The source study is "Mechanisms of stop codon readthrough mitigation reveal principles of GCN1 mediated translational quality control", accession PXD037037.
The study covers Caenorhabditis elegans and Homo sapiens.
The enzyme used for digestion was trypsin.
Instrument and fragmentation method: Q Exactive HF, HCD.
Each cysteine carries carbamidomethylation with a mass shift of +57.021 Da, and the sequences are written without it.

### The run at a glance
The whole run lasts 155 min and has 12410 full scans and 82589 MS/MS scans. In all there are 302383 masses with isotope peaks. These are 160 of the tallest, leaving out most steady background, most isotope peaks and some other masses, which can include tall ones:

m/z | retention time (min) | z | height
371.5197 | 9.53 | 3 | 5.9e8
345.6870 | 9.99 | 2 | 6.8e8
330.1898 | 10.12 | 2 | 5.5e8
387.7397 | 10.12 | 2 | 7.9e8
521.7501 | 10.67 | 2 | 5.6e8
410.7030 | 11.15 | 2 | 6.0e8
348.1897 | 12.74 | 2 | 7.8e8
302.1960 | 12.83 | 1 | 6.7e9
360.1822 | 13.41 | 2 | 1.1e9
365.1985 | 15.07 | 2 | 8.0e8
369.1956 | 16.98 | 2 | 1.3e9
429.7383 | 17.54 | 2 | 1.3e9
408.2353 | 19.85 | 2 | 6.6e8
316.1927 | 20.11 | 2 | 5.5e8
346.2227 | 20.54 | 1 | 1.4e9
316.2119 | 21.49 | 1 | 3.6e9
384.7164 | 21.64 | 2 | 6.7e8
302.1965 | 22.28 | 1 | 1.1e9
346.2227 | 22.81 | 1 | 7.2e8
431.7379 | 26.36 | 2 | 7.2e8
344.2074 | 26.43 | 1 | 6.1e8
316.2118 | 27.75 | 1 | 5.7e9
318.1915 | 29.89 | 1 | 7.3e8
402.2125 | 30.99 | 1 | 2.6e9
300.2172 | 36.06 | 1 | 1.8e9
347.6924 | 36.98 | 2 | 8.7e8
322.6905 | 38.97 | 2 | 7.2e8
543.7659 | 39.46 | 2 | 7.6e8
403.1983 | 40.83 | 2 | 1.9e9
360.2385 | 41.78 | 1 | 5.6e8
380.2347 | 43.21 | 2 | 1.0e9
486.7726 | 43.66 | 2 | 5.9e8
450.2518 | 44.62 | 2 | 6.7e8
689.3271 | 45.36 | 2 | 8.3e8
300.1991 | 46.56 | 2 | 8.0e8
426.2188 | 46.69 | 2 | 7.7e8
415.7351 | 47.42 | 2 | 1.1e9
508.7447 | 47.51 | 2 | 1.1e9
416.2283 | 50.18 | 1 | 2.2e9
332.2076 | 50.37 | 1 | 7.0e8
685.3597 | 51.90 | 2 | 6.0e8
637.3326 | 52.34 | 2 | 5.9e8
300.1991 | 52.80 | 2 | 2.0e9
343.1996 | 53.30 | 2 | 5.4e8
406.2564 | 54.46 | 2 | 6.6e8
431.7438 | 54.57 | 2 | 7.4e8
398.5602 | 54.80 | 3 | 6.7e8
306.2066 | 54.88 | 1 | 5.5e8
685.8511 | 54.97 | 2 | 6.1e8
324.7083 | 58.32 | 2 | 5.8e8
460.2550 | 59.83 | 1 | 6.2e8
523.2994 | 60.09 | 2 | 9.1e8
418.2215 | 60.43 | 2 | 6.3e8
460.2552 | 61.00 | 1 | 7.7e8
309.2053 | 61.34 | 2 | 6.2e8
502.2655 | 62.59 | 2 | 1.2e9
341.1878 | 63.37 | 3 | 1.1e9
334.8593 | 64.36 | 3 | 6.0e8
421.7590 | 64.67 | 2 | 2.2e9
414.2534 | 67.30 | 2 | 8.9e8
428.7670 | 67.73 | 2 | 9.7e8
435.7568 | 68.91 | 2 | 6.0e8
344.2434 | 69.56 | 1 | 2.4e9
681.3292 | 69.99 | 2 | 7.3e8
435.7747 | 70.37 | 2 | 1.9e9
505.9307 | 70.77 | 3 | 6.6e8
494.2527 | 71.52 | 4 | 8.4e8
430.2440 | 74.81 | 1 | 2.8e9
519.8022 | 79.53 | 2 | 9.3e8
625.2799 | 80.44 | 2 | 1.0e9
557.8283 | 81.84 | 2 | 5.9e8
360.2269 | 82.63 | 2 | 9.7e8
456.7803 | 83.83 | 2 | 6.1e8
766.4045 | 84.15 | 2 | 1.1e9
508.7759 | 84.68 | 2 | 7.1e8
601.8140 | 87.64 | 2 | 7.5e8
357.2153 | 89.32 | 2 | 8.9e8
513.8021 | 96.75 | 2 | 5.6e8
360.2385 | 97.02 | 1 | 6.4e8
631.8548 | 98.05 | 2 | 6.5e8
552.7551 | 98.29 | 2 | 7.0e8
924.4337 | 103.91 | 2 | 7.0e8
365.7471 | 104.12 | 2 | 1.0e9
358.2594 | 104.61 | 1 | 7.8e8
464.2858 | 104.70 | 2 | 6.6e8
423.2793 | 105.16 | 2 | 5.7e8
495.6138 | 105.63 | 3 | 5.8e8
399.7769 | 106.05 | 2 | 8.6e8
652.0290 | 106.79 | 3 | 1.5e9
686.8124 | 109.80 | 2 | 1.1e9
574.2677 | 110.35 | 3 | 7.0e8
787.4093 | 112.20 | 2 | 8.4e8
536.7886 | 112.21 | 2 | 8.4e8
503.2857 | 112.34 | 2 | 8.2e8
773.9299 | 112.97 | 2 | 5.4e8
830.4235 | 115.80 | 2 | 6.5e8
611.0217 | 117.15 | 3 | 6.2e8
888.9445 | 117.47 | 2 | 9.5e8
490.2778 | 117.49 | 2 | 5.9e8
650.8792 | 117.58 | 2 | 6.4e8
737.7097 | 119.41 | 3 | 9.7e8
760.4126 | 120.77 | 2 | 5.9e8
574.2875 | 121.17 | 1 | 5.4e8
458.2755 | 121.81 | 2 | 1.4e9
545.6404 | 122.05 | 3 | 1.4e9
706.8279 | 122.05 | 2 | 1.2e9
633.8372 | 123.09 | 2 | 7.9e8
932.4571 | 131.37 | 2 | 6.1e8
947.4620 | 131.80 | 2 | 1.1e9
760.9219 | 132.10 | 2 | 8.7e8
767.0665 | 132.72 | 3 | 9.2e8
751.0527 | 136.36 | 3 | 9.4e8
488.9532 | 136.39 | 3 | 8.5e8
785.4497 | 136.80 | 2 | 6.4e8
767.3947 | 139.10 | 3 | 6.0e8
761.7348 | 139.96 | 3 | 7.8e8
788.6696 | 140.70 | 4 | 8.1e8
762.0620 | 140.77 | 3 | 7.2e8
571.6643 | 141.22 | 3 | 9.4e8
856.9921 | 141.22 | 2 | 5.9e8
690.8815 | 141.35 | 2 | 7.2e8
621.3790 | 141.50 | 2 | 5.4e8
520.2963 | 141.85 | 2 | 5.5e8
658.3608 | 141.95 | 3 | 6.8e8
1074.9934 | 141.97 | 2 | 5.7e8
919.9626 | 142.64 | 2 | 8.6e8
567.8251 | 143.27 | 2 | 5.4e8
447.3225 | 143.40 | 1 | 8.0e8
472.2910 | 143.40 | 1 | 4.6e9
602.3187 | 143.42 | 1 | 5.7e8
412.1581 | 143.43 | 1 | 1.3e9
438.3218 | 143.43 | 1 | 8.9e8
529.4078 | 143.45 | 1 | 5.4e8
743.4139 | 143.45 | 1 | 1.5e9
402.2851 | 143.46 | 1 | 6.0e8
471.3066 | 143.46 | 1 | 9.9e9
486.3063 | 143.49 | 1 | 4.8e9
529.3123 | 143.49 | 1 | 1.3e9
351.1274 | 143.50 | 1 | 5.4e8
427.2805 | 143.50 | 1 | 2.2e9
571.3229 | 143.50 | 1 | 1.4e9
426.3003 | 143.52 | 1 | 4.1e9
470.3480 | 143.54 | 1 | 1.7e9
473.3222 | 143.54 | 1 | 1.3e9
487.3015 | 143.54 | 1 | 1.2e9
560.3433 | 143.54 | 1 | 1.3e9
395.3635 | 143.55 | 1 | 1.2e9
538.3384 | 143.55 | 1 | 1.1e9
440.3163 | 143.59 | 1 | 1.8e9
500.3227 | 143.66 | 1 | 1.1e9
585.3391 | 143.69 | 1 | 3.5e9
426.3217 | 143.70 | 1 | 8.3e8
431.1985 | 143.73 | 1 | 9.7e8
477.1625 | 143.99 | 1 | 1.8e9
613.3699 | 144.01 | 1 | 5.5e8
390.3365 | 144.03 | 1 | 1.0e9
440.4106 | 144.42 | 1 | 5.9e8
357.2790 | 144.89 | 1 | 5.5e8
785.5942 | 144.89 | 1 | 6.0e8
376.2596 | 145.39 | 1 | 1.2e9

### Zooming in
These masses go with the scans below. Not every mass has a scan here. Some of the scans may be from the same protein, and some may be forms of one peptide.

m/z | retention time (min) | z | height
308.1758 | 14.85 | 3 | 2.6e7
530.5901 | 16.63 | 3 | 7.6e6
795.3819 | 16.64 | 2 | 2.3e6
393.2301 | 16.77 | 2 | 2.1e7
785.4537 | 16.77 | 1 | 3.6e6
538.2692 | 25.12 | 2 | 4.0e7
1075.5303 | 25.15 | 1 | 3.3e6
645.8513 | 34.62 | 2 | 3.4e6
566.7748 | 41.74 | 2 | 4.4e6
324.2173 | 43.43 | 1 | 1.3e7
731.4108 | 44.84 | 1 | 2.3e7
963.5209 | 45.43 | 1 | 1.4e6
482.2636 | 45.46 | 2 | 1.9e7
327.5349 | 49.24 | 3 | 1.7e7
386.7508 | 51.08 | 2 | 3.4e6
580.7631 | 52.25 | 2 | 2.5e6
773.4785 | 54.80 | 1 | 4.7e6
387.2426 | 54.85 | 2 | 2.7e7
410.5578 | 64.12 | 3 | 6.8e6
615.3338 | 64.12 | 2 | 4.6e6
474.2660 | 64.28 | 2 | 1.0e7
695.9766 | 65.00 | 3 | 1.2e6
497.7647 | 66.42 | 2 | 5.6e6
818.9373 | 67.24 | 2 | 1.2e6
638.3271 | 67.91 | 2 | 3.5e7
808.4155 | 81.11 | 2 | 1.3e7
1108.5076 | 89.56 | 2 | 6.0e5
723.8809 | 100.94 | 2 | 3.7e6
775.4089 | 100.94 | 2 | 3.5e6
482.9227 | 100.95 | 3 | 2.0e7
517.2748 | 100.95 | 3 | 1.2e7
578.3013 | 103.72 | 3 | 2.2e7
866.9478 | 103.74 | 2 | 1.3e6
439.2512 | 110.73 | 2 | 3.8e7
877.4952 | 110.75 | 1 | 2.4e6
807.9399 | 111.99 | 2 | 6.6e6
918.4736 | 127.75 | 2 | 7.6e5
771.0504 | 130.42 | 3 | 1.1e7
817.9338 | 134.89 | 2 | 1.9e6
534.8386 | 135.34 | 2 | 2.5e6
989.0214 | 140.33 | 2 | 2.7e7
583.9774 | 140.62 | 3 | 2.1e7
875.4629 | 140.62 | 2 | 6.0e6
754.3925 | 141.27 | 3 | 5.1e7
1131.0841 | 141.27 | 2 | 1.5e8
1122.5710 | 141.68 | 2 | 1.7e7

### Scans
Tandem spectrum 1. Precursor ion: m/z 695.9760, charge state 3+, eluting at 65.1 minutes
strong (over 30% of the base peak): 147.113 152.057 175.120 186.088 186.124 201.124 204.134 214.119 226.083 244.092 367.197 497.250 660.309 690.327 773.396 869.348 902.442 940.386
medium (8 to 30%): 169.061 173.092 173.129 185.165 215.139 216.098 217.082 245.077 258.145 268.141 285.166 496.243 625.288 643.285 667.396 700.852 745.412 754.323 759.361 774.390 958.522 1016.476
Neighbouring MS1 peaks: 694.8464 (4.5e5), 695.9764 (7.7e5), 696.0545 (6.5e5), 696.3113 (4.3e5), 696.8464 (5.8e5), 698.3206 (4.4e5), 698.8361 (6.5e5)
Peak annotations: 660.309 (b5), 497.250 (b4), 147.113 (y1), 902.442 (b7), 367.197 (y3), 773.396 (b6), 869.348 (y7), 940.386 (y8), 204.134 (y2), 186.124 (y2-H2O), 226.083 (EN-H2O internal), 244.092 (EN internal), 1016.476 (b8), 285.166 (b2), 496.243 (y4), 754.323 (y6), 217.082 (DE-CO internal), 625.288 (y5), 643.285 (b5-NH3), 268.141 (b2-NH3), 216.098 (EN-CO internal), 245.077 (DE internal)
Potential peptides:
- QRPDYLENEADEEEYGK picked at isotope +1: 99%

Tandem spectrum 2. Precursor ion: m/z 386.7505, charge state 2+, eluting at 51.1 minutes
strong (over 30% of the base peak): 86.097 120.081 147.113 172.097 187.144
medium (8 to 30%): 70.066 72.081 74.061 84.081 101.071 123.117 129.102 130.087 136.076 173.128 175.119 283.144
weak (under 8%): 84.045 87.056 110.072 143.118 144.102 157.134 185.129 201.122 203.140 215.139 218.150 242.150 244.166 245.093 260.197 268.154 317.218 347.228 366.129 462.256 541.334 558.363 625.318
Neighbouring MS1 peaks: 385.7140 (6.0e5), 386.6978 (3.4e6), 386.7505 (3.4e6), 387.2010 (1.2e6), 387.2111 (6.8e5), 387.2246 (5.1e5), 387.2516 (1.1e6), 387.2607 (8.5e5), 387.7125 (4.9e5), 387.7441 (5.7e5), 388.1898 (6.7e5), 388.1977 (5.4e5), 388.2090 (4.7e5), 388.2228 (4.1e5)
Peak annotations: 86.097 (Imm-L/I), 187.144 (a2), 147.113 (y1), 129.102 (y1-H2O), 72.081 (Imm-V), 84.081 (Imm-K-NH3), 130.087 (y1-NH3), 101.071 (Imm-Q), 74.061 (a1), 84.045 (Imm-Q-NH3), 218.150 (y2), 317.218 (y3), 201.122 (y2-NH3), 215.139 (b2), 558.363 (y5), 541.334 (y5-NH3)
Potential peptides:
- TLQIVAK: 95%

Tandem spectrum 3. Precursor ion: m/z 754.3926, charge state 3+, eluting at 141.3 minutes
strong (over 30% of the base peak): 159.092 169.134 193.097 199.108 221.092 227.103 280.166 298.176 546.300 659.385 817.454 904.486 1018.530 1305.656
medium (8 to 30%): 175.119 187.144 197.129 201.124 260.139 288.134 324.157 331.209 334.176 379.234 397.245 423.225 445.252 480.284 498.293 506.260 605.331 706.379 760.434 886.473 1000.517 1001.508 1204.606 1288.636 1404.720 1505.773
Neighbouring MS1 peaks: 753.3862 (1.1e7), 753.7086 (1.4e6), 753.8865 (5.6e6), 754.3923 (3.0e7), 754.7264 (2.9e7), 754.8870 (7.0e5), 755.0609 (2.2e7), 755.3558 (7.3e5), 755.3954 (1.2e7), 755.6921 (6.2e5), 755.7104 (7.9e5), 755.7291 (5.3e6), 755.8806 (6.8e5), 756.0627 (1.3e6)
Peak annotations: 193.097 (a2), 221.092 (b2), 227.103 (PE internal), 904.486 (y9), 159.092 (Imm-W), 1018.530 (y10), 546.300 (y5), 817.454 (y8), 1305.656 (y12), 280.166 (PVT-H2O internal), 298.176 (PVT internal), 659.385 (y6), 169.134 (PV-CO internal), 199.108 (PE-CO internal), 1204.606 (y11), 423.225 (PEPV internal), 197.129 (PV internal), 175.119 (y1), 445.252 (y4), 760.434 (y7), 1001.508 (y10-NH3), 1505.773 (y14), 324.157 (PEP internal), 334.176 (b3), 288.134 (TW internal), 260.139 (TW-CO internal), 1000.517 (y10-H2O), 397.245 (PVTV internal), 331.209 (y3), 886.473 (y9-H2O), 201.124 (VT internal), 1404.720 (y13), 498.293 (PVTVT internal), 1288.636 (y12-NH3)
Potential peptides:
- GYLPEPVTVTWNSGTLTNGVR: 99%

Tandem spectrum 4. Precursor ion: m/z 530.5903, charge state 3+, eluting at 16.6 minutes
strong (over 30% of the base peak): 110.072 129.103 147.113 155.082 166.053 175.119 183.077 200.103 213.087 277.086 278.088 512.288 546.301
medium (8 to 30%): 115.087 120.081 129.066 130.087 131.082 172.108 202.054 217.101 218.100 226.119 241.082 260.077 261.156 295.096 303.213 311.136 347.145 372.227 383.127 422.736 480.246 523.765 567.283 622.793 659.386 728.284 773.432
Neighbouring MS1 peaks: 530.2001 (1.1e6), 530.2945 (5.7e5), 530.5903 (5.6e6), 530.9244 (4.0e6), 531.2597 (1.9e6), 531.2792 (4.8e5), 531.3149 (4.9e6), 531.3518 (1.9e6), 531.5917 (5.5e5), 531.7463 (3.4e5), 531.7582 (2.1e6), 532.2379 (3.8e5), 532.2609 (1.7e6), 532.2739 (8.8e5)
Peak annotations: 129.103 (y1-H2O), 147.113 (y1), 546.301 (y4), 200.103 (b2), 183.077 (b2-NH3), 311.136 (b3-NH3), 773.432 (y6), 130.087 (y1-NH3), 659.386 (y5), 728.284 (b7-H2O), 172.108 (a2), 303.213 (y2), 567.283 (y10²⁺), 480.246 (y8²⁺), 523.765 (y9²⁺), 422.736 (y7²⁺), 622.793 (y11-H2O²⁺)
Potential peptides:
- QAQESSDANLNERK: 99%

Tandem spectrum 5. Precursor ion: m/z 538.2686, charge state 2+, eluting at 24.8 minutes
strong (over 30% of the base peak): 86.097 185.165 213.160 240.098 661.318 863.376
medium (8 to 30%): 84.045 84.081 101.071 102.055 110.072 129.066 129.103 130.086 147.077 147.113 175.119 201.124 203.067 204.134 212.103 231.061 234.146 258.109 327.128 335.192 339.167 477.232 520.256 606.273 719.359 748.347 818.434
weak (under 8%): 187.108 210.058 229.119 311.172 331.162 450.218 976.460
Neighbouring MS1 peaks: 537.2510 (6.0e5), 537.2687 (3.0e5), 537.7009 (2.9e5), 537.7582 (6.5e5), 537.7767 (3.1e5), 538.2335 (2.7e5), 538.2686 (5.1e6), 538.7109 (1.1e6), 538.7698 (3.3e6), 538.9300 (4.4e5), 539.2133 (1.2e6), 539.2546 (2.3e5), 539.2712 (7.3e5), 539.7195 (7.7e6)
Peak annotations: 185.165 (a2), 86.097 (Imm-L/I), 661.318 (y6), 863.376 (y8), 213.160 (b2), 748.347 (y7), 147.113 (y1), 129.103 (y1-H2O), 84.081 (Imm-K-NH3), 234.146 (y2), 327.128 (PND internal), 212.103 (PN internal), 335.192 (y3), 203.067 (DS internal), 130.086 (y1-NH3), 201.124 (LD-CO internal), 229.119 (LD internal), 976.460 (y9), 450.218 (y4), 331.162 (y6²⁺)
Potential peptides:
- VLDSPNDTSK: 99%

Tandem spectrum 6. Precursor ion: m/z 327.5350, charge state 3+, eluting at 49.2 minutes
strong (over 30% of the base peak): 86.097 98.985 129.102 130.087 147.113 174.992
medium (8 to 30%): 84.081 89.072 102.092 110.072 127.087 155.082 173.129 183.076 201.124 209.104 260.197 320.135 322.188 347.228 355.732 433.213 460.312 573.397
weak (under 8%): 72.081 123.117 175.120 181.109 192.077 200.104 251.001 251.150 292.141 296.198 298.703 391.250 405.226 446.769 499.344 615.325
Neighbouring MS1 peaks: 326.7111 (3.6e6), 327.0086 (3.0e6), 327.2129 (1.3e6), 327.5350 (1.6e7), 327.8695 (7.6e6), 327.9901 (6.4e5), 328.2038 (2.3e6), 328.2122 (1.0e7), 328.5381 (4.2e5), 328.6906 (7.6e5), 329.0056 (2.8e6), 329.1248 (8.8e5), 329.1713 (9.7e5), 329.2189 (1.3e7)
Peak annotations: 86.097 (Imm-L/I), 147.113 (y1), 130.087 (y1-NH3), 129.102 (y1-H2O), 84.081 (Imm-K-NH3), 110.072 (Imm-H), 355.732 (y6²⁺), 347.228 (y3), 460.312 (y4), 260.197 (y2), 573.397 (y5), 183.076 (b2-NH3), 322.188 (AHI internal), 446.769 (y8-NH3²⁺), 200.104 (b2), 391.250 (y7²⁺)
Potential peptides:
- AQAHILSIK: 99%

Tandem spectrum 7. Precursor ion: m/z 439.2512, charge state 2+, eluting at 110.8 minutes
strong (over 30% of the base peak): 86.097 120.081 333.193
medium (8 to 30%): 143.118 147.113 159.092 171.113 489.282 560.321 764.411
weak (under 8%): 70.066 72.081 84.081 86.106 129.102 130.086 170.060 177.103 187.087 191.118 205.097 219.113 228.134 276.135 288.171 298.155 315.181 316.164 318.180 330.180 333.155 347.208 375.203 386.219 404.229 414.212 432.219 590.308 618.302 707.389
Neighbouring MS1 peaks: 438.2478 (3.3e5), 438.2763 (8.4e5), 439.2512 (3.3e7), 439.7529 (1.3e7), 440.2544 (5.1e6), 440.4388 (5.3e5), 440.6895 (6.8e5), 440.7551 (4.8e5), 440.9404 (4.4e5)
Peak annotations: 86.097 (Imm-L/I), 120.081 (Imm-F), 333.193 (y2), 764.411 (y7), 159.092 (Imm-W), 171.113 (b2), 560.321 (y5), 489.282 (y4), 143.118 (a2), 147.113 (y1), 333.155 (GFAG internal), 276.135 (GFA internal), 191.118 (FA-CO internal), 129.102 (y1-H2O), 707.389 (y6), 316.164 (y2-NH3), 414.212 (AGVW internal), 375.203 (FAGV internal), 130.086 (y1-NH3), 219.113 (FA internal), 318.180 (b3), 84.081 (Imm-K-NH3), 315.181 (y2-H2O), 228.134 (AGV internal), 177.103 (GF-CO internal), 72.081 (Imm-V), 205.097 (GF internal)
Potential peptides:
- LGFAGVWK: 99%

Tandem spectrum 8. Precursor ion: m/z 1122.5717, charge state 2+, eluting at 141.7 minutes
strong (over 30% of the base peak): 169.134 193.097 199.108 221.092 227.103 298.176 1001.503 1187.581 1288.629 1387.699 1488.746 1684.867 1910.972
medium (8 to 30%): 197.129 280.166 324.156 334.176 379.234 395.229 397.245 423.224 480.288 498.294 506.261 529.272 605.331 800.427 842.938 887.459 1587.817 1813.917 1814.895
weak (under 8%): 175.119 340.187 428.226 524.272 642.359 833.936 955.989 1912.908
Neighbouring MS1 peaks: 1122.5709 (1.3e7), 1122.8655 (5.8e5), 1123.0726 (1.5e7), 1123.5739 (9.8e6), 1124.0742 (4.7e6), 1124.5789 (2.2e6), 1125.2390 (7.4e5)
Compared with scan 3, this peptide measures about 17.03 Da lighter. Recurring here: that scan's b2, b3 and y1. Moved by the same mass: scan 3's y4 to 428.226, y5 to 529.272, y6 to 642.359, y8 to 800.427, y9 to 887.459.
Peak annotations: 1288.629 (y12), 1684.867 (y16), 227.103 (PE internal), 1488.746 (y14), 221.092 (b2), 1187.581 (y11), 1910.972 (y18), 1001.503 (y10), 193.097 (a2), 1387.699 (y13), 199.108 (PE-CO internal), 298.176 (PVT internal), 169.134 (PV-CO internal), 280.166 (PVT-H2O internal), 423.224 (PEPV internal), 887.459 (y9), 197.129 (PV internal), 324.156 (PEP internal), 842.938 (y16²⁺), 800.427 (y8), 334.176 (b3), 397.245 (PVTV internal), 1587.817 (y15), 1813.917 (y17), 529.272 (y5), 498.294 (PVTVT internal), 340.187 (LPE internal), 524.272 (PEPVT internal), 175.119 (y1), 642.359 (y6), 833.936 (y16-H2O²⁺), 955.989 (y18²⁺), 428.226 (y4)
Potential peptides:
- GYLPEPVTVTWNSGTLTN(-17.03)GVR: 70%
- anything else: 30%

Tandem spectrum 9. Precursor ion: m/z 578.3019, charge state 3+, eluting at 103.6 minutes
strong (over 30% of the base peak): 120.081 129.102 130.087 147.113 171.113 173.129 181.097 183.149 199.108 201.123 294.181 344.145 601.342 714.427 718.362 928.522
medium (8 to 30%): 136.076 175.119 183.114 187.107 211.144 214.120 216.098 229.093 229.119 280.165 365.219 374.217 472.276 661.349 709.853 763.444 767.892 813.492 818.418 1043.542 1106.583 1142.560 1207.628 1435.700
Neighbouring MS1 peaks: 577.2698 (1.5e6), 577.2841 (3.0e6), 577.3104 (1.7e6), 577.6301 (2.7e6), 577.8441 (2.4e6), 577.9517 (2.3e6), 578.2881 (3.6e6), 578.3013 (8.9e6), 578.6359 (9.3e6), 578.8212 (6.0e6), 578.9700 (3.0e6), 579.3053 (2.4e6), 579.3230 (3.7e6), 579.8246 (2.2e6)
Peak annotations: 120.081 (Imm-F), 147.113 (y1), 171.113 (a2), 129.102 (y1-H2O), 173.129 (TV-CO internal), 344.145 (DLD internal), 130.087 (y1-NH3), 199.108 (b2), 181.097 (b2-H2O), 201.123 (TV internal), 294.181 (y2), 718.362 (y12²⁺), 365.219 (y3), 767.892 (y13²⁺), 183.114 (y3²⁺), 818.418 (y14²⁺), 214.120 (VN internal), 229.119 (DL internal), 661.349 (y11²⁺), 229.093 (NN internal), 1207.628 (y10), 1106.583 (y9), 280.165 (b3-H2O), 709.853 (y12-NH3²⁺), 216.098 (NT internal), 763.444 (y6), 1435.700 (y12)
Potential peptides:
- PTVNNTDLDRLEAFK: 99%

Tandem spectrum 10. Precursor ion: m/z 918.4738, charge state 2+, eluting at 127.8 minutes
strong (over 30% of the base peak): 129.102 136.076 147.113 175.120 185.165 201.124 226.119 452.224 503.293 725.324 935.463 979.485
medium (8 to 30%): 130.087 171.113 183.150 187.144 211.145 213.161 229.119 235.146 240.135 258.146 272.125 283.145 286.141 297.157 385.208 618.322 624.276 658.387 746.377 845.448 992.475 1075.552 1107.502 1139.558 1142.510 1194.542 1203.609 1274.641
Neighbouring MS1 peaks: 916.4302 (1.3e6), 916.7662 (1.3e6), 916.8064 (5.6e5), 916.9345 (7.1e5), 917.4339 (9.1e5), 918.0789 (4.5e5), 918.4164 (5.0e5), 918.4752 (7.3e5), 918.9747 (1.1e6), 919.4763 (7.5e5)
Peak annotations: 503.293 (y4), 185.165 (a2), 175.120 (y1), 618.322 (y5), 213.161 (b2), 385.208 (b4), 1203.609 (y10-CH4SO), 1139.558 (y9), 746.377 (y6), 1075.552 (y9-CH4SO), 992.475 (y8), 845.448 (y7), 272.125 (VGD internal), 286.141 (GDL internal)
Potential peptides:
- IVGDLAQFM(+15.99)VQN(+0.98)NLTR: 95%

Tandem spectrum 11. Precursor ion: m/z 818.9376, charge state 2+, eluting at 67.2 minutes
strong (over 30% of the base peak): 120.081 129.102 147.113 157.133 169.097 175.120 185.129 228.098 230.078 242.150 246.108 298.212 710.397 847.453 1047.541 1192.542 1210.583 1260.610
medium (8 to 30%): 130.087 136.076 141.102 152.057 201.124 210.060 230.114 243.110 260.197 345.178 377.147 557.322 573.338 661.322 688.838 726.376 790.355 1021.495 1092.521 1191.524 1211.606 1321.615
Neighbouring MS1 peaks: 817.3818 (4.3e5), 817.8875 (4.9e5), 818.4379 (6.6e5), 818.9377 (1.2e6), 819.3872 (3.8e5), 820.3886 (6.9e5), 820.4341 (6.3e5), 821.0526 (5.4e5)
Peak annotations: 185.129 (b2), 147.113 (y1), 157.133 (a2), 242.150 (IQ internal), 129.102 (y1-H2O), 710.397 (y6), 298.212 (b3), 1210.583 (y10), 1047.541 (y9), 847.453 (y7), 130.087 (y1-NH3), 260.197 (y2), 573.338 (y5), 136.076 (Imm-Y), 661.322 (y11-NH3²⁺), 1321.615 (y11-NH3), 726.376 (y12²⁺), 688.838 (b12²⁺), 243.110 (NQ internal)
Potential peptides:
- ALIQYAEHHANQLK picked at isotope +1: 99%

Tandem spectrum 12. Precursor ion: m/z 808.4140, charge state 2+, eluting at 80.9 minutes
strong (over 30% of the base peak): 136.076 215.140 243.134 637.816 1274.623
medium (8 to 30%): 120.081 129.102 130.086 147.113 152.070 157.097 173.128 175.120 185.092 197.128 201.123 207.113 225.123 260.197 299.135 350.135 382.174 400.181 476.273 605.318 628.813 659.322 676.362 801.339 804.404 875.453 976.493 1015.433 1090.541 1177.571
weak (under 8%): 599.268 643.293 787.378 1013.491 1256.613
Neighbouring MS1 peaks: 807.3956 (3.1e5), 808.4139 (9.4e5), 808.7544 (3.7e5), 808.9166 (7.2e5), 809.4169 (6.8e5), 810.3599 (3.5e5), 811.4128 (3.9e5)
Peak annotations: 215.140 (a2), 243.134 (b2), 1274.623 (y12), 637.816 (y12²⁺), 147.113 (y1), 129.102 (y1-H2O), 1177.571 (y11), 875.453 (y8), 185.092 (PS internal), 1090.541 (y10), 476.273 (y4), 804.404 (y7), 260.197 (y2), 157.097 (PS-CO internal), 225.123 (b2-H2O), 976.493 (y9), 400.181 (PSNT internal), 130.086 (y1-NH3), 197.128 (VP internal), 299.135 (PSN internal), 605.318 (y5), 659.322 (y6-NH3), 628.813 (y12-H2O²⁺), 787.378 (y7-NH3), 1256.613 (y12-H2O)
Potential peptides:
- EIVPSNTAQAESEIK: 99%

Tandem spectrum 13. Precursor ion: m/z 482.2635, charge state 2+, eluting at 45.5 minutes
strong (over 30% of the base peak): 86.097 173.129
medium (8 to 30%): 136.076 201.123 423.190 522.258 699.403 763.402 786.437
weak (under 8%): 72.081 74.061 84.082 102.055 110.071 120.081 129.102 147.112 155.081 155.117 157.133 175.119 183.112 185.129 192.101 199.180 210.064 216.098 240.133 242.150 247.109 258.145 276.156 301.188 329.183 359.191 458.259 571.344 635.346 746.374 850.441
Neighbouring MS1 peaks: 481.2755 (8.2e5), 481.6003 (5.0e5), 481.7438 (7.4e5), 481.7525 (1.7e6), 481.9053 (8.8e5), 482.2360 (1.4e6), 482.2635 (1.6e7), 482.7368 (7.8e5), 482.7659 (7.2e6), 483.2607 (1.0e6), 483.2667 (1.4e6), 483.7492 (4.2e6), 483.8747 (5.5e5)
Peak annotations: 86.097 (Imm-L/I), 173.129 (a2), 201.123 (b2), 522.258 (y4), 763.402 (y7), 423.190 (y3), 786.437 (y8-CH4SO), 699.403 (y7-CH4SO), 635.346 (y5), 850.441 (y8), 359.191 (y3-CH4SO), 458.259 (y4-CH4SO), 129.102 (y1-H2O), 258.145 (b3), 72.081 (Imm-V), 147.112 (y1), 240.133 (b3-H2O), 216.098 (SGA internal), 183.112 (b2-H2O), 157.133 (AI-CO internal), 242.150 (GAI internal), 329.183 (b4), 301.188 (a4), 185.129 (AI internal), 571.344 (y5-CH4SO), 247.109 (VM(+15.99) internal), 276.156 (y2), 84.082 (Imm-K-NH3), 102.055 (Imm-E), 746.374 (y7-NH3)
Potential peptides:
- LSGAIVM(+15.99)EK: 99%

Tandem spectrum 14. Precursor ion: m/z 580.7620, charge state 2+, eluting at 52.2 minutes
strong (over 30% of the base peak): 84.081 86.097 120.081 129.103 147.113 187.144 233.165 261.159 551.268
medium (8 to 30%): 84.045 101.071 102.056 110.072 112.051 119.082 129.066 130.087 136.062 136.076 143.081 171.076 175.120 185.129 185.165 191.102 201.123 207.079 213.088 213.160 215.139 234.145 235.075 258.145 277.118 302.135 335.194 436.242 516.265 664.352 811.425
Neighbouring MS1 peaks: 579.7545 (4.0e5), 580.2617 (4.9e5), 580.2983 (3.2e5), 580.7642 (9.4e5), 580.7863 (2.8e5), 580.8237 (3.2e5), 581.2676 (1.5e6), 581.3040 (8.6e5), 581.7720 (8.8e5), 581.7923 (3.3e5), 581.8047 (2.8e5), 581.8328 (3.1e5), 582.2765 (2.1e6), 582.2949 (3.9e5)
Peak annotations: 86.097 (Imm-L/I), 129.103 (y1-H2O), 147.113 (y1), 120.081 (Imm-F), 84.081 (Imm-K-NH3), 551.268 (y5), 130.087 (y1-NH3), 235.075 (b2), 234.145 (y2), 207.079 (a2), 436.242 (y4), 171.076 (b2-CH4SO), 811.425 (y7), 664.352 (y6), 335.194 (y3)
Potential peptides:
- M(+15.99)SDFIDTTSK: 99%

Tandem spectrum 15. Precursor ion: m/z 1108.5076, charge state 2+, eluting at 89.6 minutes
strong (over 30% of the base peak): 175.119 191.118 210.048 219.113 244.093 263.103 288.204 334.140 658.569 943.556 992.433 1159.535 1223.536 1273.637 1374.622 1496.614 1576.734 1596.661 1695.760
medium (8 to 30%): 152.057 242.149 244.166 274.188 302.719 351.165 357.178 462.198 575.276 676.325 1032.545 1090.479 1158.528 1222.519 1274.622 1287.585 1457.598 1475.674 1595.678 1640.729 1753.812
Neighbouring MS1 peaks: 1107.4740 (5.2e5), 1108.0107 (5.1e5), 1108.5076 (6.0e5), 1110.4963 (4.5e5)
Peak annotations: 288.204 (y2), 175.119 (y1), 219.113 (b2), 334.140 (b3), 191.118 (a2), 1222.519 (y11), 462.198 (b4), 357.178 (DQL internal), 575.276 (b5), 676.325 (b6)
Potential peptides:
- AFDQLTTSQGAADEM(+15.99)QTDLR picked at isotope +2: 75%
- AFDQLTTSQGAADEM(+15.99)Q(+0.98)TDLR picked at isotope +1: 10%
- anything else: 15%
A deamidated peptide is hard to tell from a heavier isotope of the unmodified one.

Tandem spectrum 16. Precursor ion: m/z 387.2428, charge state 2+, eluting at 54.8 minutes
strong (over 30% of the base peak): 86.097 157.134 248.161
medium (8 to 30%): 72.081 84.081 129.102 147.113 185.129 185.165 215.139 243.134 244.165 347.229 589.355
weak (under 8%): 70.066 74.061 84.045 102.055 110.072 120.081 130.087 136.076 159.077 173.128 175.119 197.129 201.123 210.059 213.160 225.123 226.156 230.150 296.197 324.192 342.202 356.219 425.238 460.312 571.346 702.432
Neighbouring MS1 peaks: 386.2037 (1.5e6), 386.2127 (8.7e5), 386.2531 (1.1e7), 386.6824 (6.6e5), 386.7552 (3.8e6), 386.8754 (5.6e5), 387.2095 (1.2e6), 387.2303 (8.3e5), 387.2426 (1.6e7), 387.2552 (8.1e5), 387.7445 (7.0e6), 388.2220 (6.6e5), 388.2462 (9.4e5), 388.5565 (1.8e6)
Peak annotations: 157.134 (a2), 86.097 (Imm-L/I), 248.161 (y2), 72.081 (Imm-V), 243.134 (IE internal), 589.355 (y5), 185.129 (b2), 147.113 (y1), 129.102 (y1-H2O), 185.165 (LV-CO internal), 347.229 (y3), 215.139 (IE-CO internal), 84.081 (Imm-K-NH3), 460.312 (y4), 130.087 (y1-NH3), 230.150 (y2-H2O), 571.346 (y5-H2O), 201.123 (VT internal), 342.202 (ELV internal), 102.055 (Imm-E), 74.061 (Imm-T), 213.160 (LV internal), 84.045 (Imm-E-H2O), 225.123 (IE-H2O internal), 324.192 (ELV-H2O internal), 173.128 (VT-CO internal), 356.219 (IEL internal)
Potential peptides:
- AIELVTK: 98%

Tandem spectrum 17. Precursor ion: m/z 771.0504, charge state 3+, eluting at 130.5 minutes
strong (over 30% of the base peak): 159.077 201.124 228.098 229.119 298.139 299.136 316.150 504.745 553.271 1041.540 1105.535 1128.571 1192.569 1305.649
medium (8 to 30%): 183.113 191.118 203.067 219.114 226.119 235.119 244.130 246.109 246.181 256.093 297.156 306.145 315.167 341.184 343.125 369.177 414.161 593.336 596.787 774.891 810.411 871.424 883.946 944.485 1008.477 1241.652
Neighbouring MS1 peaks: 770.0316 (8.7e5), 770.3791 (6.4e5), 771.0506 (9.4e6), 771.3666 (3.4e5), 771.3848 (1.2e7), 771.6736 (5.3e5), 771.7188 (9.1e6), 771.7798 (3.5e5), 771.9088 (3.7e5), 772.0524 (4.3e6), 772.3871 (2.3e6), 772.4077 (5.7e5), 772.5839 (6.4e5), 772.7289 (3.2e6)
Peak annotations: 229.119 (b2), 1105.535 (y9), 201.124 (a2), 298.139 (b3-H2O), 1192.569 (y10), 1041.540 (y9-CH4SO), 316.150 (b3), 1128.571 (y10-CH4SO), 1305.649 (y11), 159.077 (SA internal), 504.745 (y8²⁺), 553.271 (y9²⁺), 228.098 (SAS-H2O internal), 219.114 (AF internal), 226.119 (GSV-H2O internal), 1241.652 (y11-CH4SO), 871.424 (y7), 306.145 (SAF internal), 369.177 (b4-H2O), 244.130 (GSV internal), 593.336 (y5), 774.891 (y14²⁺), 191.118 (AF-CO internal), 246.181 (y2), 1008.477 (y8), 246.109 (SAS internal), 203.067 (DS internal), 315.167 (AGSV internal), 810.411 (y15²⁺), 883.946 (y16²⁺), 944.485 (y8-CH4SO), 235.119 (PH internal), 596.787 (y10²⁺)
Potential peptides:
- LDSASAFAGSVISPHYDSLM(+15.99)VK: 99%

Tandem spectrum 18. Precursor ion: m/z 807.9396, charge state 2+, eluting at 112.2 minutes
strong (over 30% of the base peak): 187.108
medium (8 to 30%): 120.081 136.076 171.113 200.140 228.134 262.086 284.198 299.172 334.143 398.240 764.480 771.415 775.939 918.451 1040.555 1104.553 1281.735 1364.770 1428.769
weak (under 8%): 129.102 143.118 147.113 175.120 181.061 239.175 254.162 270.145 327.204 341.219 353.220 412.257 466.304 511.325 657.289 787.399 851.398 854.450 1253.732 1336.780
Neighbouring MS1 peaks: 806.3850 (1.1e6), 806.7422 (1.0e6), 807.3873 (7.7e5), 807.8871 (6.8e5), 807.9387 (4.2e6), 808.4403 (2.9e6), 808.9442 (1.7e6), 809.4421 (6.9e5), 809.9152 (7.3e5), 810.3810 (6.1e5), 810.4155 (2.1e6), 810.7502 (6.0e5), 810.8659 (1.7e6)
Peak annotations: 187.108 (y2), 1040.555 (y10-CH4SO), 1104.553 (y10), 228.134 (LN internal), 1281.735 (b12), 171.113 (b2), 299.172 (ALN internal), 398.240 (b4), 775.939 (precursor-CH4SO²⁺), 764.480 (b7), 1364.770 (b13-CH4SO), 200.140 (LN-CO internal), 334.143 (y3), 1428.769 (b13), 284.198 (b3), 412.257 (ALNL internal), 511.325 (b5), 143.118 (a2), 787.399 (y8-CH4SO), 851.398 (y8), 254.162 (PR internal), 1253.732 (a12), 341.219 (LNL internal), 270.145 (y3-CH4SO), 657.289 (y6)
Potential peptides:
- VALNLPRPPPPEM(+15.99)PA: 99%

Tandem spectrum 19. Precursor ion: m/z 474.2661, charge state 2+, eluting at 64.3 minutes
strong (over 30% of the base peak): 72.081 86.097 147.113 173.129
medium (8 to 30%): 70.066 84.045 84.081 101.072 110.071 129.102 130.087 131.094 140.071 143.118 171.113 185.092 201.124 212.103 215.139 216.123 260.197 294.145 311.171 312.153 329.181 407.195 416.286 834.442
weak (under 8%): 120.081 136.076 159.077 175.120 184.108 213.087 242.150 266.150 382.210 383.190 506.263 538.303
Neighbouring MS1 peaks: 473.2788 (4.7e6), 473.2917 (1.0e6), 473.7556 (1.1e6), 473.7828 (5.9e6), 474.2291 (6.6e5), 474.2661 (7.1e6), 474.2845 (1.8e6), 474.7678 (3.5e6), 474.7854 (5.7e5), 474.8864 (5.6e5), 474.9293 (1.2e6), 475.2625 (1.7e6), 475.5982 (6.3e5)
Relative to scan 13, this peptide measures about 15.99 Da lighter. Shared peaks include that scan's b2, b4 and y1. Shifted by that mass: scan 13's y3 to 407.195, y4 to 506.263, y8 to 834.442.
Peak annotations: 86.097 (Imm-L/I), 72.081 (Imm-V), 147.113 (y1), 173.129 (a2), 129.102 (y1-H2O), 130.087 (y1-NH3), 84.081 (Imm-K-NH3), 201.124 (b2), 407.195 (y3), 84.045 (Imm-E-H2O), 329.181 (b4), 834.442 (y8), 311.171 (b4-H2O), 242.150 (GAI internal), 506.263 (y4)
Potential peptides:
- LSGAIVMEK: 99%

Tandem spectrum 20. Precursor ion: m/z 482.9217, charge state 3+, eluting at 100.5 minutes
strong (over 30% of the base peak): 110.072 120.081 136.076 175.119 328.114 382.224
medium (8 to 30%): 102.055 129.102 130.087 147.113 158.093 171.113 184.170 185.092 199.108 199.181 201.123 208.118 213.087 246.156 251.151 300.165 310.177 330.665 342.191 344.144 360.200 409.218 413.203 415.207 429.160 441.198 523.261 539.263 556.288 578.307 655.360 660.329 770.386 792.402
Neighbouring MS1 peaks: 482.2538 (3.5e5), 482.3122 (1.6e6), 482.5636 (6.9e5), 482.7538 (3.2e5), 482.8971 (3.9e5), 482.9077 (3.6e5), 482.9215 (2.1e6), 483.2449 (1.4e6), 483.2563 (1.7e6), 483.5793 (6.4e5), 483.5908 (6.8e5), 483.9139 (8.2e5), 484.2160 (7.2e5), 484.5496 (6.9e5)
Peak annotations: 120.081 (Imm-F), 110.072 (Imm-H), 175.119 (y1), 136.076 (Imm-Y), 556.288 (y4), 409.218 (y3), 246.156 (y2), 300.165 (a3), 158.093 (y1-NH3), 655.360 (y5), 578.307 (b5), 770.386 (y6), 251.151 (HL internal), 792.402 (b7), 539.263 (y4-NH3)
Potential peptides:
- VNNHLVDVFYAR: 99%

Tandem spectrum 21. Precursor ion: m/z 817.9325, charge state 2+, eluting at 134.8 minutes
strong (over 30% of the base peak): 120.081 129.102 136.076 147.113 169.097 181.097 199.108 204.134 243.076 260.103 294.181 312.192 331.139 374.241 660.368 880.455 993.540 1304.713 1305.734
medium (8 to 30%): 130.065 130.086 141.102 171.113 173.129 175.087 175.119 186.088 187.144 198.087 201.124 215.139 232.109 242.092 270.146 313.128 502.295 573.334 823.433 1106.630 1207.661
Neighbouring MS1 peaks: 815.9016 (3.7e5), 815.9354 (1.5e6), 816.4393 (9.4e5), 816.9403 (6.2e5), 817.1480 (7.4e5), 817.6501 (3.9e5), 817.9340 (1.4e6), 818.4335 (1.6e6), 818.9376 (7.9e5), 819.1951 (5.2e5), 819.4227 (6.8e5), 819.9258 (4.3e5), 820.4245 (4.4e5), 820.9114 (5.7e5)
Peak annotations: 260.103 (b2), 880.455 (y9), 136.076 (Imm-Y), 129.102 (y1-H2O), 1304.713 (y13), 993.540 (y10), 331.139 (b3), 312.192 (PTL internal), 374.241 (y4), 147.113 (y1), 199.108 (PT internal), 294.181 (PTL-H2O internal), 169.097 (AP internal), 204.134 (y2), 660.368 (y7), 181.097 (PT-H2O internal), 171.113 (LG internal), 130.086 (y1-NH3), 232.109 (a2), 141.102 (AP-CO internal), 823.433 (y8), 313.128 (b3-H2O), 215.139 (TL internal), 242.092 (b2-H2O), 1106.630 (y11), 186.088 (QG internal), 573.334 (y6), 1207.661 (y12), 270.146 (APT internal), 502.295 (y5), 187.144 (TL-CO internal)
Potential peptides:
- GW(+15.99)APTLLGYSAQGLGK: 75%
- anything else: 25%

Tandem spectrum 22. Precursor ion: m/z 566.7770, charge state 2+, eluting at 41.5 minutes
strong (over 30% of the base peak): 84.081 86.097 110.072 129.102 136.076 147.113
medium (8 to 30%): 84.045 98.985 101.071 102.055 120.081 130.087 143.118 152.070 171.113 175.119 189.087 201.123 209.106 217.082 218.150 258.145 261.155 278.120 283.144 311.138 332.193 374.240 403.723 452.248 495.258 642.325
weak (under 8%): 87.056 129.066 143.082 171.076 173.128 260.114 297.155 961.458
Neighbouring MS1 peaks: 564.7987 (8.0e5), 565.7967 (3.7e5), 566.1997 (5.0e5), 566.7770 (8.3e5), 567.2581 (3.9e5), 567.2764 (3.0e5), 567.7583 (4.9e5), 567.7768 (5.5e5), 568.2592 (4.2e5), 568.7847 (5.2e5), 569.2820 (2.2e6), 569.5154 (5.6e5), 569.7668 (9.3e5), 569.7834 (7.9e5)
Peak annotations: no ion series assigned
Potential peptides: no peptide assigned

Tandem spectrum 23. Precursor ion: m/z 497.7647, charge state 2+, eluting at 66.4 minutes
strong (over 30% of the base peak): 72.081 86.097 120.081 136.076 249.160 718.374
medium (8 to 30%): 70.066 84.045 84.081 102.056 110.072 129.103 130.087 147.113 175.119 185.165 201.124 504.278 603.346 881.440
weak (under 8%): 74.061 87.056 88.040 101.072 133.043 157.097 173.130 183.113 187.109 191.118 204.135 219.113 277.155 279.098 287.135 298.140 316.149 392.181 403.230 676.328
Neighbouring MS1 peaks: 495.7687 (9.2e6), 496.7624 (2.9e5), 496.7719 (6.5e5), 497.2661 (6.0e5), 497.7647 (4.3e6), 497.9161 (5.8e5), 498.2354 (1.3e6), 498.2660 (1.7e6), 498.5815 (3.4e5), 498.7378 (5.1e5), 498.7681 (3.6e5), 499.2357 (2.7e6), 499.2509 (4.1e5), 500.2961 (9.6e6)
Peak annotations: 86.097 (Imm-L/I), 136.076 (Imm-Y), 249.160 (a2), 718.374 (y6), 72.081 (Imm-V), 175.119 (y1), 603.346 (y5), 504.278 (y4), 881.440 (y7), 102.056 (Imm-E), 84.045 (Imm-E-H2O), 201.124 (VT internal), 392.181 (b3), 173.130 (VT-CO internal), 287.135 (y2-NH3), 277.155 (b2), 403.230 (y3), 279.098 (YD internal), 74.061 (Imm-T), 183.113 (VT-H2O internal), 88.040 (Imm-D), 298.140 (DVT-H2O internal), 316.149 (DVT internal)
Potential peptides:
- LYDVTVER: 99%

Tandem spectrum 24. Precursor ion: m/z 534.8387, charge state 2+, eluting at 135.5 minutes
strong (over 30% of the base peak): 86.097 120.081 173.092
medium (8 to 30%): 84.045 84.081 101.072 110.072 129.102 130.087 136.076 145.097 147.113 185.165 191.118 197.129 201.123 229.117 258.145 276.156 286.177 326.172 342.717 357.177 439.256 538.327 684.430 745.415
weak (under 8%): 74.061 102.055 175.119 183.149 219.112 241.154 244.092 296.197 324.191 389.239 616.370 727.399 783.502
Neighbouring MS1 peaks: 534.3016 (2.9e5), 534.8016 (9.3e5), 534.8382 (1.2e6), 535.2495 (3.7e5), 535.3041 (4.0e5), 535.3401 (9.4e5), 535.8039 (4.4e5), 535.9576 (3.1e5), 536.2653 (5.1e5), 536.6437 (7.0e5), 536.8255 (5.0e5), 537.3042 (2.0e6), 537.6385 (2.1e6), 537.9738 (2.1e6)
Peak annotations: 86.097 (Imm-L/I), 173.092 (b2), 684.430 (y6), 145.097 (a2), 147.113 (y1), 129.102 (y1-H2O), 439.256 (PLDL internal), 286.177 (b3), 197.129 (VP internal), 326.172 (PLD internal), 130.087 (y1-NH3), 84.081 (Imm-K-NH3), 538.327 (PLDLV internal), 229.117 (LD internal), 201.123 (LD-CO internal), 342.717 (y6²⁺), 783.502 (y7), 74.061 (a1)
Potential peptides:
- TAIVPLDLVK: 70%
- anything else: 30%

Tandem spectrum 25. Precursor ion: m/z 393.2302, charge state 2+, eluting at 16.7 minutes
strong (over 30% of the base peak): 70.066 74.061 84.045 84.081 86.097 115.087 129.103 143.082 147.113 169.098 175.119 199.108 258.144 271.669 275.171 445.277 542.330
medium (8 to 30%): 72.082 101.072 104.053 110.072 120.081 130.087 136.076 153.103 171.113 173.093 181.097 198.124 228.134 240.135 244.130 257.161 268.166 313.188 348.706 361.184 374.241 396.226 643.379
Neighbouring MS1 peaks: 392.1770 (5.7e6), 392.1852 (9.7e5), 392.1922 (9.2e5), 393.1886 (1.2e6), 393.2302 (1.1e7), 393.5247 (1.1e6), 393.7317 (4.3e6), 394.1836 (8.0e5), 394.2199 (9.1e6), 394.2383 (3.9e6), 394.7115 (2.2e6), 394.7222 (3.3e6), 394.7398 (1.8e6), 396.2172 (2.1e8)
Peak annotations: 143.082 (b2), 271.669 (y5²⁺), 542.330 (y5), 115.087 (a2), 74.061 (Imm-T), 84.081 (Imm-K-NH3), 129.103 (y1-H2O), 84.045 (Imm-Q-NH3), 147.113 (y1), 70.066 (Imm-P), 169.098 (PA internal), 258.144 (y2-NH3), 275.171 (y2), 445.277 (y4), 199.108 (TP internal), 374.241 (y3), 130.087 (y1-NH3), 268.166 (PAV internal), 257.161 (y2-H2O), 72.082 (Imm-V), 313.188 (y6-H2O²⁺), 396.226 (PAVQ internal), 171.113 (AV internal), 244.130 (b3), 101.072 (Imm-Q), 173.093 (AT internal), 643.379 (y6), 228.134 (VQ internal), 181.097 (TP-H2O internal), 348.706 (y7-H2O²⁺)
Potential peptides:
- AATPAVQK: 99%

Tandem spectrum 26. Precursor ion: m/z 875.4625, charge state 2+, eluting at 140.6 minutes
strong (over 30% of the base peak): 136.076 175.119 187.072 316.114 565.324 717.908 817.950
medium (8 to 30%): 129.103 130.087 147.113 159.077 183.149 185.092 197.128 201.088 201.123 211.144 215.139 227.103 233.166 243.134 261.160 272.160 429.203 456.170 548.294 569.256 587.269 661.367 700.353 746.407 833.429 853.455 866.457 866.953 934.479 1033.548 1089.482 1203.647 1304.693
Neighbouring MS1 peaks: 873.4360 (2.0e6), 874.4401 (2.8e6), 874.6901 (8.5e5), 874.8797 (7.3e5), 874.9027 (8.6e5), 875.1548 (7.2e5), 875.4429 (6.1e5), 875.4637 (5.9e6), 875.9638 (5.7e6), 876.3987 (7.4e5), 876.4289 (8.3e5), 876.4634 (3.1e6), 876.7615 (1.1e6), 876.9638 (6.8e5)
Peak annotations: 316.114 (b3), 817.950 (y15²⁺), 175.119 (y1), 187.072 (b2), 565.324 (y4), 717.908 (y13²⁺), 215.139 (IT internal), 934.479 (y8-NH3), 159.077 (a2), 866.953 (precursor-NH3²⁺), 661.367 (y12²⁺), 1203.647 (y11-NH3), 1304.693 (y12-NH3), 1033.548 (y9-NH3), 587.269 (b6), 569.256 (b6-H2O), 201.123 (VT internal), 866.457 (precursor-H2O²⁺), 243.134 (EI internal), 700.353 (b7), 833.429 (y7-NH3), 197.128 (IT-H2O internal), 272.160 (ITG internal), 429.203 (b4), 548.294 (y4-NH3), 201.088 (AE internal)
Potential peptides:
- DAEITGLVTGLDSFRR: 99%

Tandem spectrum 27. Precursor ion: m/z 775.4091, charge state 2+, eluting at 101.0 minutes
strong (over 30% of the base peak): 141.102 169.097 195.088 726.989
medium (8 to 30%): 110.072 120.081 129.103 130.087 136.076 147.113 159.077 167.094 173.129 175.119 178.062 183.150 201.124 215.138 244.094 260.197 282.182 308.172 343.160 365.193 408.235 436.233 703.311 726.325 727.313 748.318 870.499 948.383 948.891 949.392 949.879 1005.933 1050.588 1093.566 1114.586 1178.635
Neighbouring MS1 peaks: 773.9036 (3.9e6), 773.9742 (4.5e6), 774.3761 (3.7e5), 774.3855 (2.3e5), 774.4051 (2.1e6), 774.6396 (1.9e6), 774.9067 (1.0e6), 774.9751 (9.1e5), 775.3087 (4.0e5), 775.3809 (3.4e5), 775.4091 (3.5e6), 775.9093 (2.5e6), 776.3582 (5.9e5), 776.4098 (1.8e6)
Peak annotations: 195.088 (b2), 129.103 (y1-H2O), 147.113 (y1), 110.072 (Imm-H), 308.172 (b3), 436.233 (b5), 130.087 (y1-NH3), 260.197 (y2), 1114.586 (y10), 1050.588 (y10-CH4SO), 408.235 (a5), 167.094 (a2), 365.193 (b4), 870.499 (y8)
Potential peptides:
- GHIGAPM(+15.99)PGDVLELK: 99%

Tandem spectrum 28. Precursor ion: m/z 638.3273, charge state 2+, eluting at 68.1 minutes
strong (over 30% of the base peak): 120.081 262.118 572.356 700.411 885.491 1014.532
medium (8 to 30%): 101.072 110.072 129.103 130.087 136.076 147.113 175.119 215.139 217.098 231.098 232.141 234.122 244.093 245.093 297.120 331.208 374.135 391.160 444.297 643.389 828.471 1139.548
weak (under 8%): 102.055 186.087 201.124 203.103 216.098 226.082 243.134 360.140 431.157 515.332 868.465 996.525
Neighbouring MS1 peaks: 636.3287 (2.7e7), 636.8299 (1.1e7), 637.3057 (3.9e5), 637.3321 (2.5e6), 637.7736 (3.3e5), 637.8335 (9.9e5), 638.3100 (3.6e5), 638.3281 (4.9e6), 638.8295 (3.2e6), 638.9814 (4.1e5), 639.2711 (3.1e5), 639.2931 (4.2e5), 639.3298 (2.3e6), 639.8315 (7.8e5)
Peak annotations: no ion series assigned
Potential peptides: no reliable match

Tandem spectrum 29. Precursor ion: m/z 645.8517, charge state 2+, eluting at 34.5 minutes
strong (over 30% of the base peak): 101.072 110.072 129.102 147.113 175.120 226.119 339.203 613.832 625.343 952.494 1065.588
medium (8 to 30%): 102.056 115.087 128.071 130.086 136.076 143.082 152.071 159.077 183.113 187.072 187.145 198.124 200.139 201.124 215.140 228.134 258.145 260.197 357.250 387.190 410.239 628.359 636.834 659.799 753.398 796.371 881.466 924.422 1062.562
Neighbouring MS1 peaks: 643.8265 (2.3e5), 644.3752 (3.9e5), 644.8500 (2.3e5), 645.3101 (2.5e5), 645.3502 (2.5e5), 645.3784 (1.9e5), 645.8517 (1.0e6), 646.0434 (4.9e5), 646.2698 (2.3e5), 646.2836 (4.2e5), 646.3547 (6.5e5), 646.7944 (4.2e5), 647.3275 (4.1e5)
Peak annotations: 226.119 (b2), 625.343 (y5), 175.120 (y1), 1065.588 (y9), 952.494 (y8), 339.203 (b3), 101.072 (Imm-Q), 198.124 (a2), 881.466 (y7), 410.239 (b4), 753.398 (y6), 636.834 (precursor-H2O²⁺)
Potential peptides:
- PQLAQQPPQQR: 99%

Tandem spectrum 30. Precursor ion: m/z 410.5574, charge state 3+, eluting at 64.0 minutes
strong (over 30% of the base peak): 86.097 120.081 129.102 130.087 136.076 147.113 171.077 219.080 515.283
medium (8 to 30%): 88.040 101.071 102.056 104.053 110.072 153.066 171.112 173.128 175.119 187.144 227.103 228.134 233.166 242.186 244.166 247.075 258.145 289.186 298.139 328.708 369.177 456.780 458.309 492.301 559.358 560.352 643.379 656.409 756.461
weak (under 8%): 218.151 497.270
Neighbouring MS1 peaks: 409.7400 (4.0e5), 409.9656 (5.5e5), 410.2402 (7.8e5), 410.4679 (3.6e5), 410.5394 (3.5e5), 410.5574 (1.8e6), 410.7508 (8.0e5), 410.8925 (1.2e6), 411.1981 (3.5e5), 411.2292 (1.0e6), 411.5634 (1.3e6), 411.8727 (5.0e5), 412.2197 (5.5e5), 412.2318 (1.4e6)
Peak annotations: 86.097 (Imm-L/I), 129.102 (y1-H2O), 219.080 (a2), 515.283 (y5), 147.113 (y1), 130.087 (y1-NH3), 228.134 (AGV internal), 247.075 (b2), 643.379 (y6), 104.053 (Imm-M), 756.461 (y7), 258.145 (y5²⁺), 369.177 (PEAA internal), 456.780 (y9²⁺), 242.186 (LK internal), 298.139 (PEA internal), 492.301 (y10²⁺), 88.040 (a1), 289.186 (y3), 102.056 (Imm-E), 227.103 (PE internal), 218.151 (y2), 497.270 (y5-H2O)
Potential peptides:
- DMAGVLKPEAAK: 99%

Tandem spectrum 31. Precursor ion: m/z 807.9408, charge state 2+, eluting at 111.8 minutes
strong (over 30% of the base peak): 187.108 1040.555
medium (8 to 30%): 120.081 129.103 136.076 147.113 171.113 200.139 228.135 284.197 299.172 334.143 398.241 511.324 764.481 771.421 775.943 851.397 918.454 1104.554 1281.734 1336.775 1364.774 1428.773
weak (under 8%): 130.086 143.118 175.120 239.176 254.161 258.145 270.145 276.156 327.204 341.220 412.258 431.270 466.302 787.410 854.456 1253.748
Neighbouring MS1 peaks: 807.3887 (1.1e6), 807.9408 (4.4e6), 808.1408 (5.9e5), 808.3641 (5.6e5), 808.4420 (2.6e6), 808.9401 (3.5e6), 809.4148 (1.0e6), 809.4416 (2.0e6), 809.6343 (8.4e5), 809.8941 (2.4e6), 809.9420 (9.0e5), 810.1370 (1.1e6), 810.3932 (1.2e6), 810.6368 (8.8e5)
The same precursor as scan 18 and at about the same time. Recurring here: scan 18's b5, b7, b12, b13, y2, y3, y8 and y10.
Peak annotations: 187.108 (y2), 1040.555 (y10-CH4SO), 1104.554 (y10), 1281.734 (b12), 171.113 (b2), 228.135 (LN internal), 1364.774 (b13-CH4SO), 764.481 (b7), 1428.773 (b13), 398.241 (b4), 299.172 (ALN internal), 775.943 (precursor-CH4SO²⁺), 284.197 (b3), 334.143 (y3), 851.397 (y8), 511.324 (b5), 200.139 (LN-CO internal), 143.118 (a2), 412.258 (ALNL internal), 254.161 (PR internal), 270.145 (y3-CH4SO), 341.220 (LNL internal), 431.270 (b8²⁺)
Potential peptides:
- VALNLPRPPPPEM(+15.99)PA: 99%

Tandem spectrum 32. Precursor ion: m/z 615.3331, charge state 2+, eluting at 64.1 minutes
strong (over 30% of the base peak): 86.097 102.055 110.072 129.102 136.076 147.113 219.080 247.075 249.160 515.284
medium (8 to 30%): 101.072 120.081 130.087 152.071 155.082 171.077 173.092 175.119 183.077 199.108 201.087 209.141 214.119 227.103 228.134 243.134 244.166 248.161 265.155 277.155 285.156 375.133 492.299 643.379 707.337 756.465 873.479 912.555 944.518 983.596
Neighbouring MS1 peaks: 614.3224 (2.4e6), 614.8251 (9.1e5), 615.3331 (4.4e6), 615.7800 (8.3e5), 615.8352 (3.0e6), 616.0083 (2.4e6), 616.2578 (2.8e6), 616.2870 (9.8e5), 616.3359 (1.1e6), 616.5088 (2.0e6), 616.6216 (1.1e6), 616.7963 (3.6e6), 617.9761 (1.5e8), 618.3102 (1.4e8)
The same neutral mass as scan 30, at another charge and at about the same time. Shared peaks include scan 30's b2, y1, y5, y6, y7 and y10²⁺.
Peak annotations: 86.097 (Imm-L/I), 129.102 (y1-H2O), 102.055 (Imm-E), 147.113 (y1), 219.080 (a2), 515.284 (y5), 247.075 (b2), 130.087 (y1-NH3), 375.133 (b4), 756.465 (y7), 912.555 (y9), 492.299 (y10²⁺), 643.379 (y6), 983.596 (y10), 228.134 (AGV internal)
Potential peptides:
- DMAGVLKPEAAK: 99%

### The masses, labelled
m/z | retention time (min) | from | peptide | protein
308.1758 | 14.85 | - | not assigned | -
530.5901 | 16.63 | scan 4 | QAQESSDANLNERK | gtbp-1
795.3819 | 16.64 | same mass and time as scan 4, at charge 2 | QAQESSDANLNERK | gtbp-1
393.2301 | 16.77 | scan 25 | AATPAVQK | nucl-1
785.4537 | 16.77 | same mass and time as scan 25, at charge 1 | AATPAVQK | nucl-1
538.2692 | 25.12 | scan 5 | VLDSPNDTSK | gtbp-1
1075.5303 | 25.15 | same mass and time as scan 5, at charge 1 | VLDSPNDTSK | gtbp-1
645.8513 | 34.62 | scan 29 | PQLAQQPPQQR | gtbp-1
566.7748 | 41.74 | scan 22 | not assigned | -
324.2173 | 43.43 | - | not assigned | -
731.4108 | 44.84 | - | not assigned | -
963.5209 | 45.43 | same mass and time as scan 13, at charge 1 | LSGAIVM(+15.99)EK | vps-4
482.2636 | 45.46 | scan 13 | LSGAIVM(+15.99)EK | vps-4
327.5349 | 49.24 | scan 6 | AQAHILSIK | pyc-1
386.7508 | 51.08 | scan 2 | TLQIVAK | gbf-1
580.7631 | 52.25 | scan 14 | M(+15.99)SDFIDTTSK | bmk-1
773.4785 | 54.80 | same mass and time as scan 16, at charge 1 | AIELVTK | vps-4
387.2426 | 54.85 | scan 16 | AIELVTK | vps-4
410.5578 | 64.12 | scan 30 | DMAGVLKPEAAK | pyc-1
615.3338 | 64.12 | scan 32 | DMAGVLKPEAAK | pyc-1
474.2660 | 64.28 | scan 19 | LSGAIVMEK | vps-4
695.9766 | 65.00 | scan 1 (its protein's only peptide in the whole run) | QRPDYLENEADEEEYGK picked at isotope +1 | pnn-1 (rests on one peptide)
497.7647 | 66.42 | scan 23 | LYDVTVER | gbf-1
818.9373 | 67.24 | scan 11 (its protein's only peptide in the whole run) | ALIQYAEHHANQLK picked at isotope +1 | pnn-1 (rests on one peptide)
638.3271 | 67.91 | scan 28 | not assigned | -
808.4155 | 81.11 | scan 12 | EIVPSNTAQAESEIK | gtbp-1
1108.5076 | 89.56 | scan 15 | AFDQLTTSQGAADEM(+15.99)QTDLR picked at isotope +2 (uncertain) | bmk-1
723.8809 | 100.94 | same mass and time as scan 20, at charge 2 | VNNHLVDVFYAR | nucl-1
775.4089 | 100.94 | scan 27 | GHIGAPM(+15.99)PGDVLELK | pyc-1
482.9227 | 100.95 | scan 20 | VNNHLVDVFYAR | nucl-1
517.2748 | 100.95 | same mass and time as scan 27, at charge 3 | GHIGAPM(+15.99)PGDVLELK | pyc-1
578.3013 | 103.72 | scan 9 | PTVNNTDLDRLEAFK | vps-4
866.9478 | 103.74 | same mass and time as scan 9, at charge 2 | PTVNNTDLDRLEAFK | vps-4
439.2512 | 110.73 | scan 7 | LGFAGVWK | F01G4.6
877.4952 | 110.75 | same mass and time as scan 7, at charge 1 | LGFAGVWK | F01G4.6
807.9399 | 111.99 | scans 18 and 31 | VALNLPRPPPPEM(+15.99)PA | F01G4.6
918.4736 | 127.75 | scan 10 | IVGDLAQFM(+15.99)VQN(+0.98)NLTR | pyc-1
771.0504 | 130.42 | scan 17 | LDSASAFAGSVISPHYDSLM(+15.99)VK | pyc-1
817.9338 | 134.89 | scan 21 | GW(+15.99)APTLLGYSAQGLGK (uncertain) | F01G4.6, if the peptide is right
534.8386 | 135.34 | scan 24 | TAIVPLDLVK (uncertain) | F01G4.6 (or a close relative), if the peptide is right
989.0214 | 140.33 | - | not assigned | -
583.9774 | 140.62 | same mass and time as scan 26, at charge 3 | DAEITGLVTGLDSFRR | nucl-1
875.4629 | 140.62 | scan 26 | DAEITGLVTGLDSFRR | nucl-1
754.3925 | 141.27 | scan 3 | GYLPEPVTVTWNSGTLTNGVR | -
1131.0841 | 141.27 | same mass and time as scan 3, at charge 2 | GYLPEPVTVTWNSGTLTNGVR | -
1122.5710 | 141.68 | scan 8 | GYLPEPVTVTWNSGTLTN(-17.03)GVR (uncertain) | -

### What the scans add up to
- Scans 1 and 11: 2 peptides of Pinin/SDK/MemA protein domain-containing protein (pnn-1, Q95ZQ5). These scans cover residues 105-121 and 232-245 of its 359 residues.
- Scans 2 and 23: 2 peptides of Golgi-specific brefeldin A-resistance guanine nucleotide exchange factor 1 homolog (gbf-1, G5EGS5). These scans cover residues 1612-1618 and 1683-1690 of its 1975 residues.
- Scans 4, 5, 12 and 29: 4 peptides of Ras GTPase-activating protein-binding protein gtbp-1 (gtbp-1, Q21351). These scans cover residues 224-234, 314-327, 336-350 and 368-377 of its 473 residues.
- Scans 6, 10, 17, 27, 30 and 32: 5 peptides of Pyruvate carboxylase 1 (pyc-1, O17732). These scans cover residues 402-423, 729-749, 909-924 and 1106-1120 of its 1175 residues.
- Scans 7, 18 and 31: 2 peptides of Phosphate carrier protein, mitochondrial (F01G4.6, P40614). These scans cover residues 284-291 and 316-330 of its 340 residues. Scans 21 and 24 may belong here too.
- Scans 9, 13, 16 and 19: 3 peptides of vesicle-fusing ATPase (vps-4, Q9BL83). These scans cover residues 9-15, 104-112 and 407-421 of its 430 residues.
- Scans 14 and 15: 2 peptides of Kinesin-like protein (bmk-1, G5ECF4). These scans cover residues 486-505 and 532-541 of its 963 residues.
- Scans 20, 25 and 26: 3 peptides of Nucleolin homolog 1 (nucl-1, O45181). These scans cover residues 566-581, 701-712 and 725-732 of its 798 residues.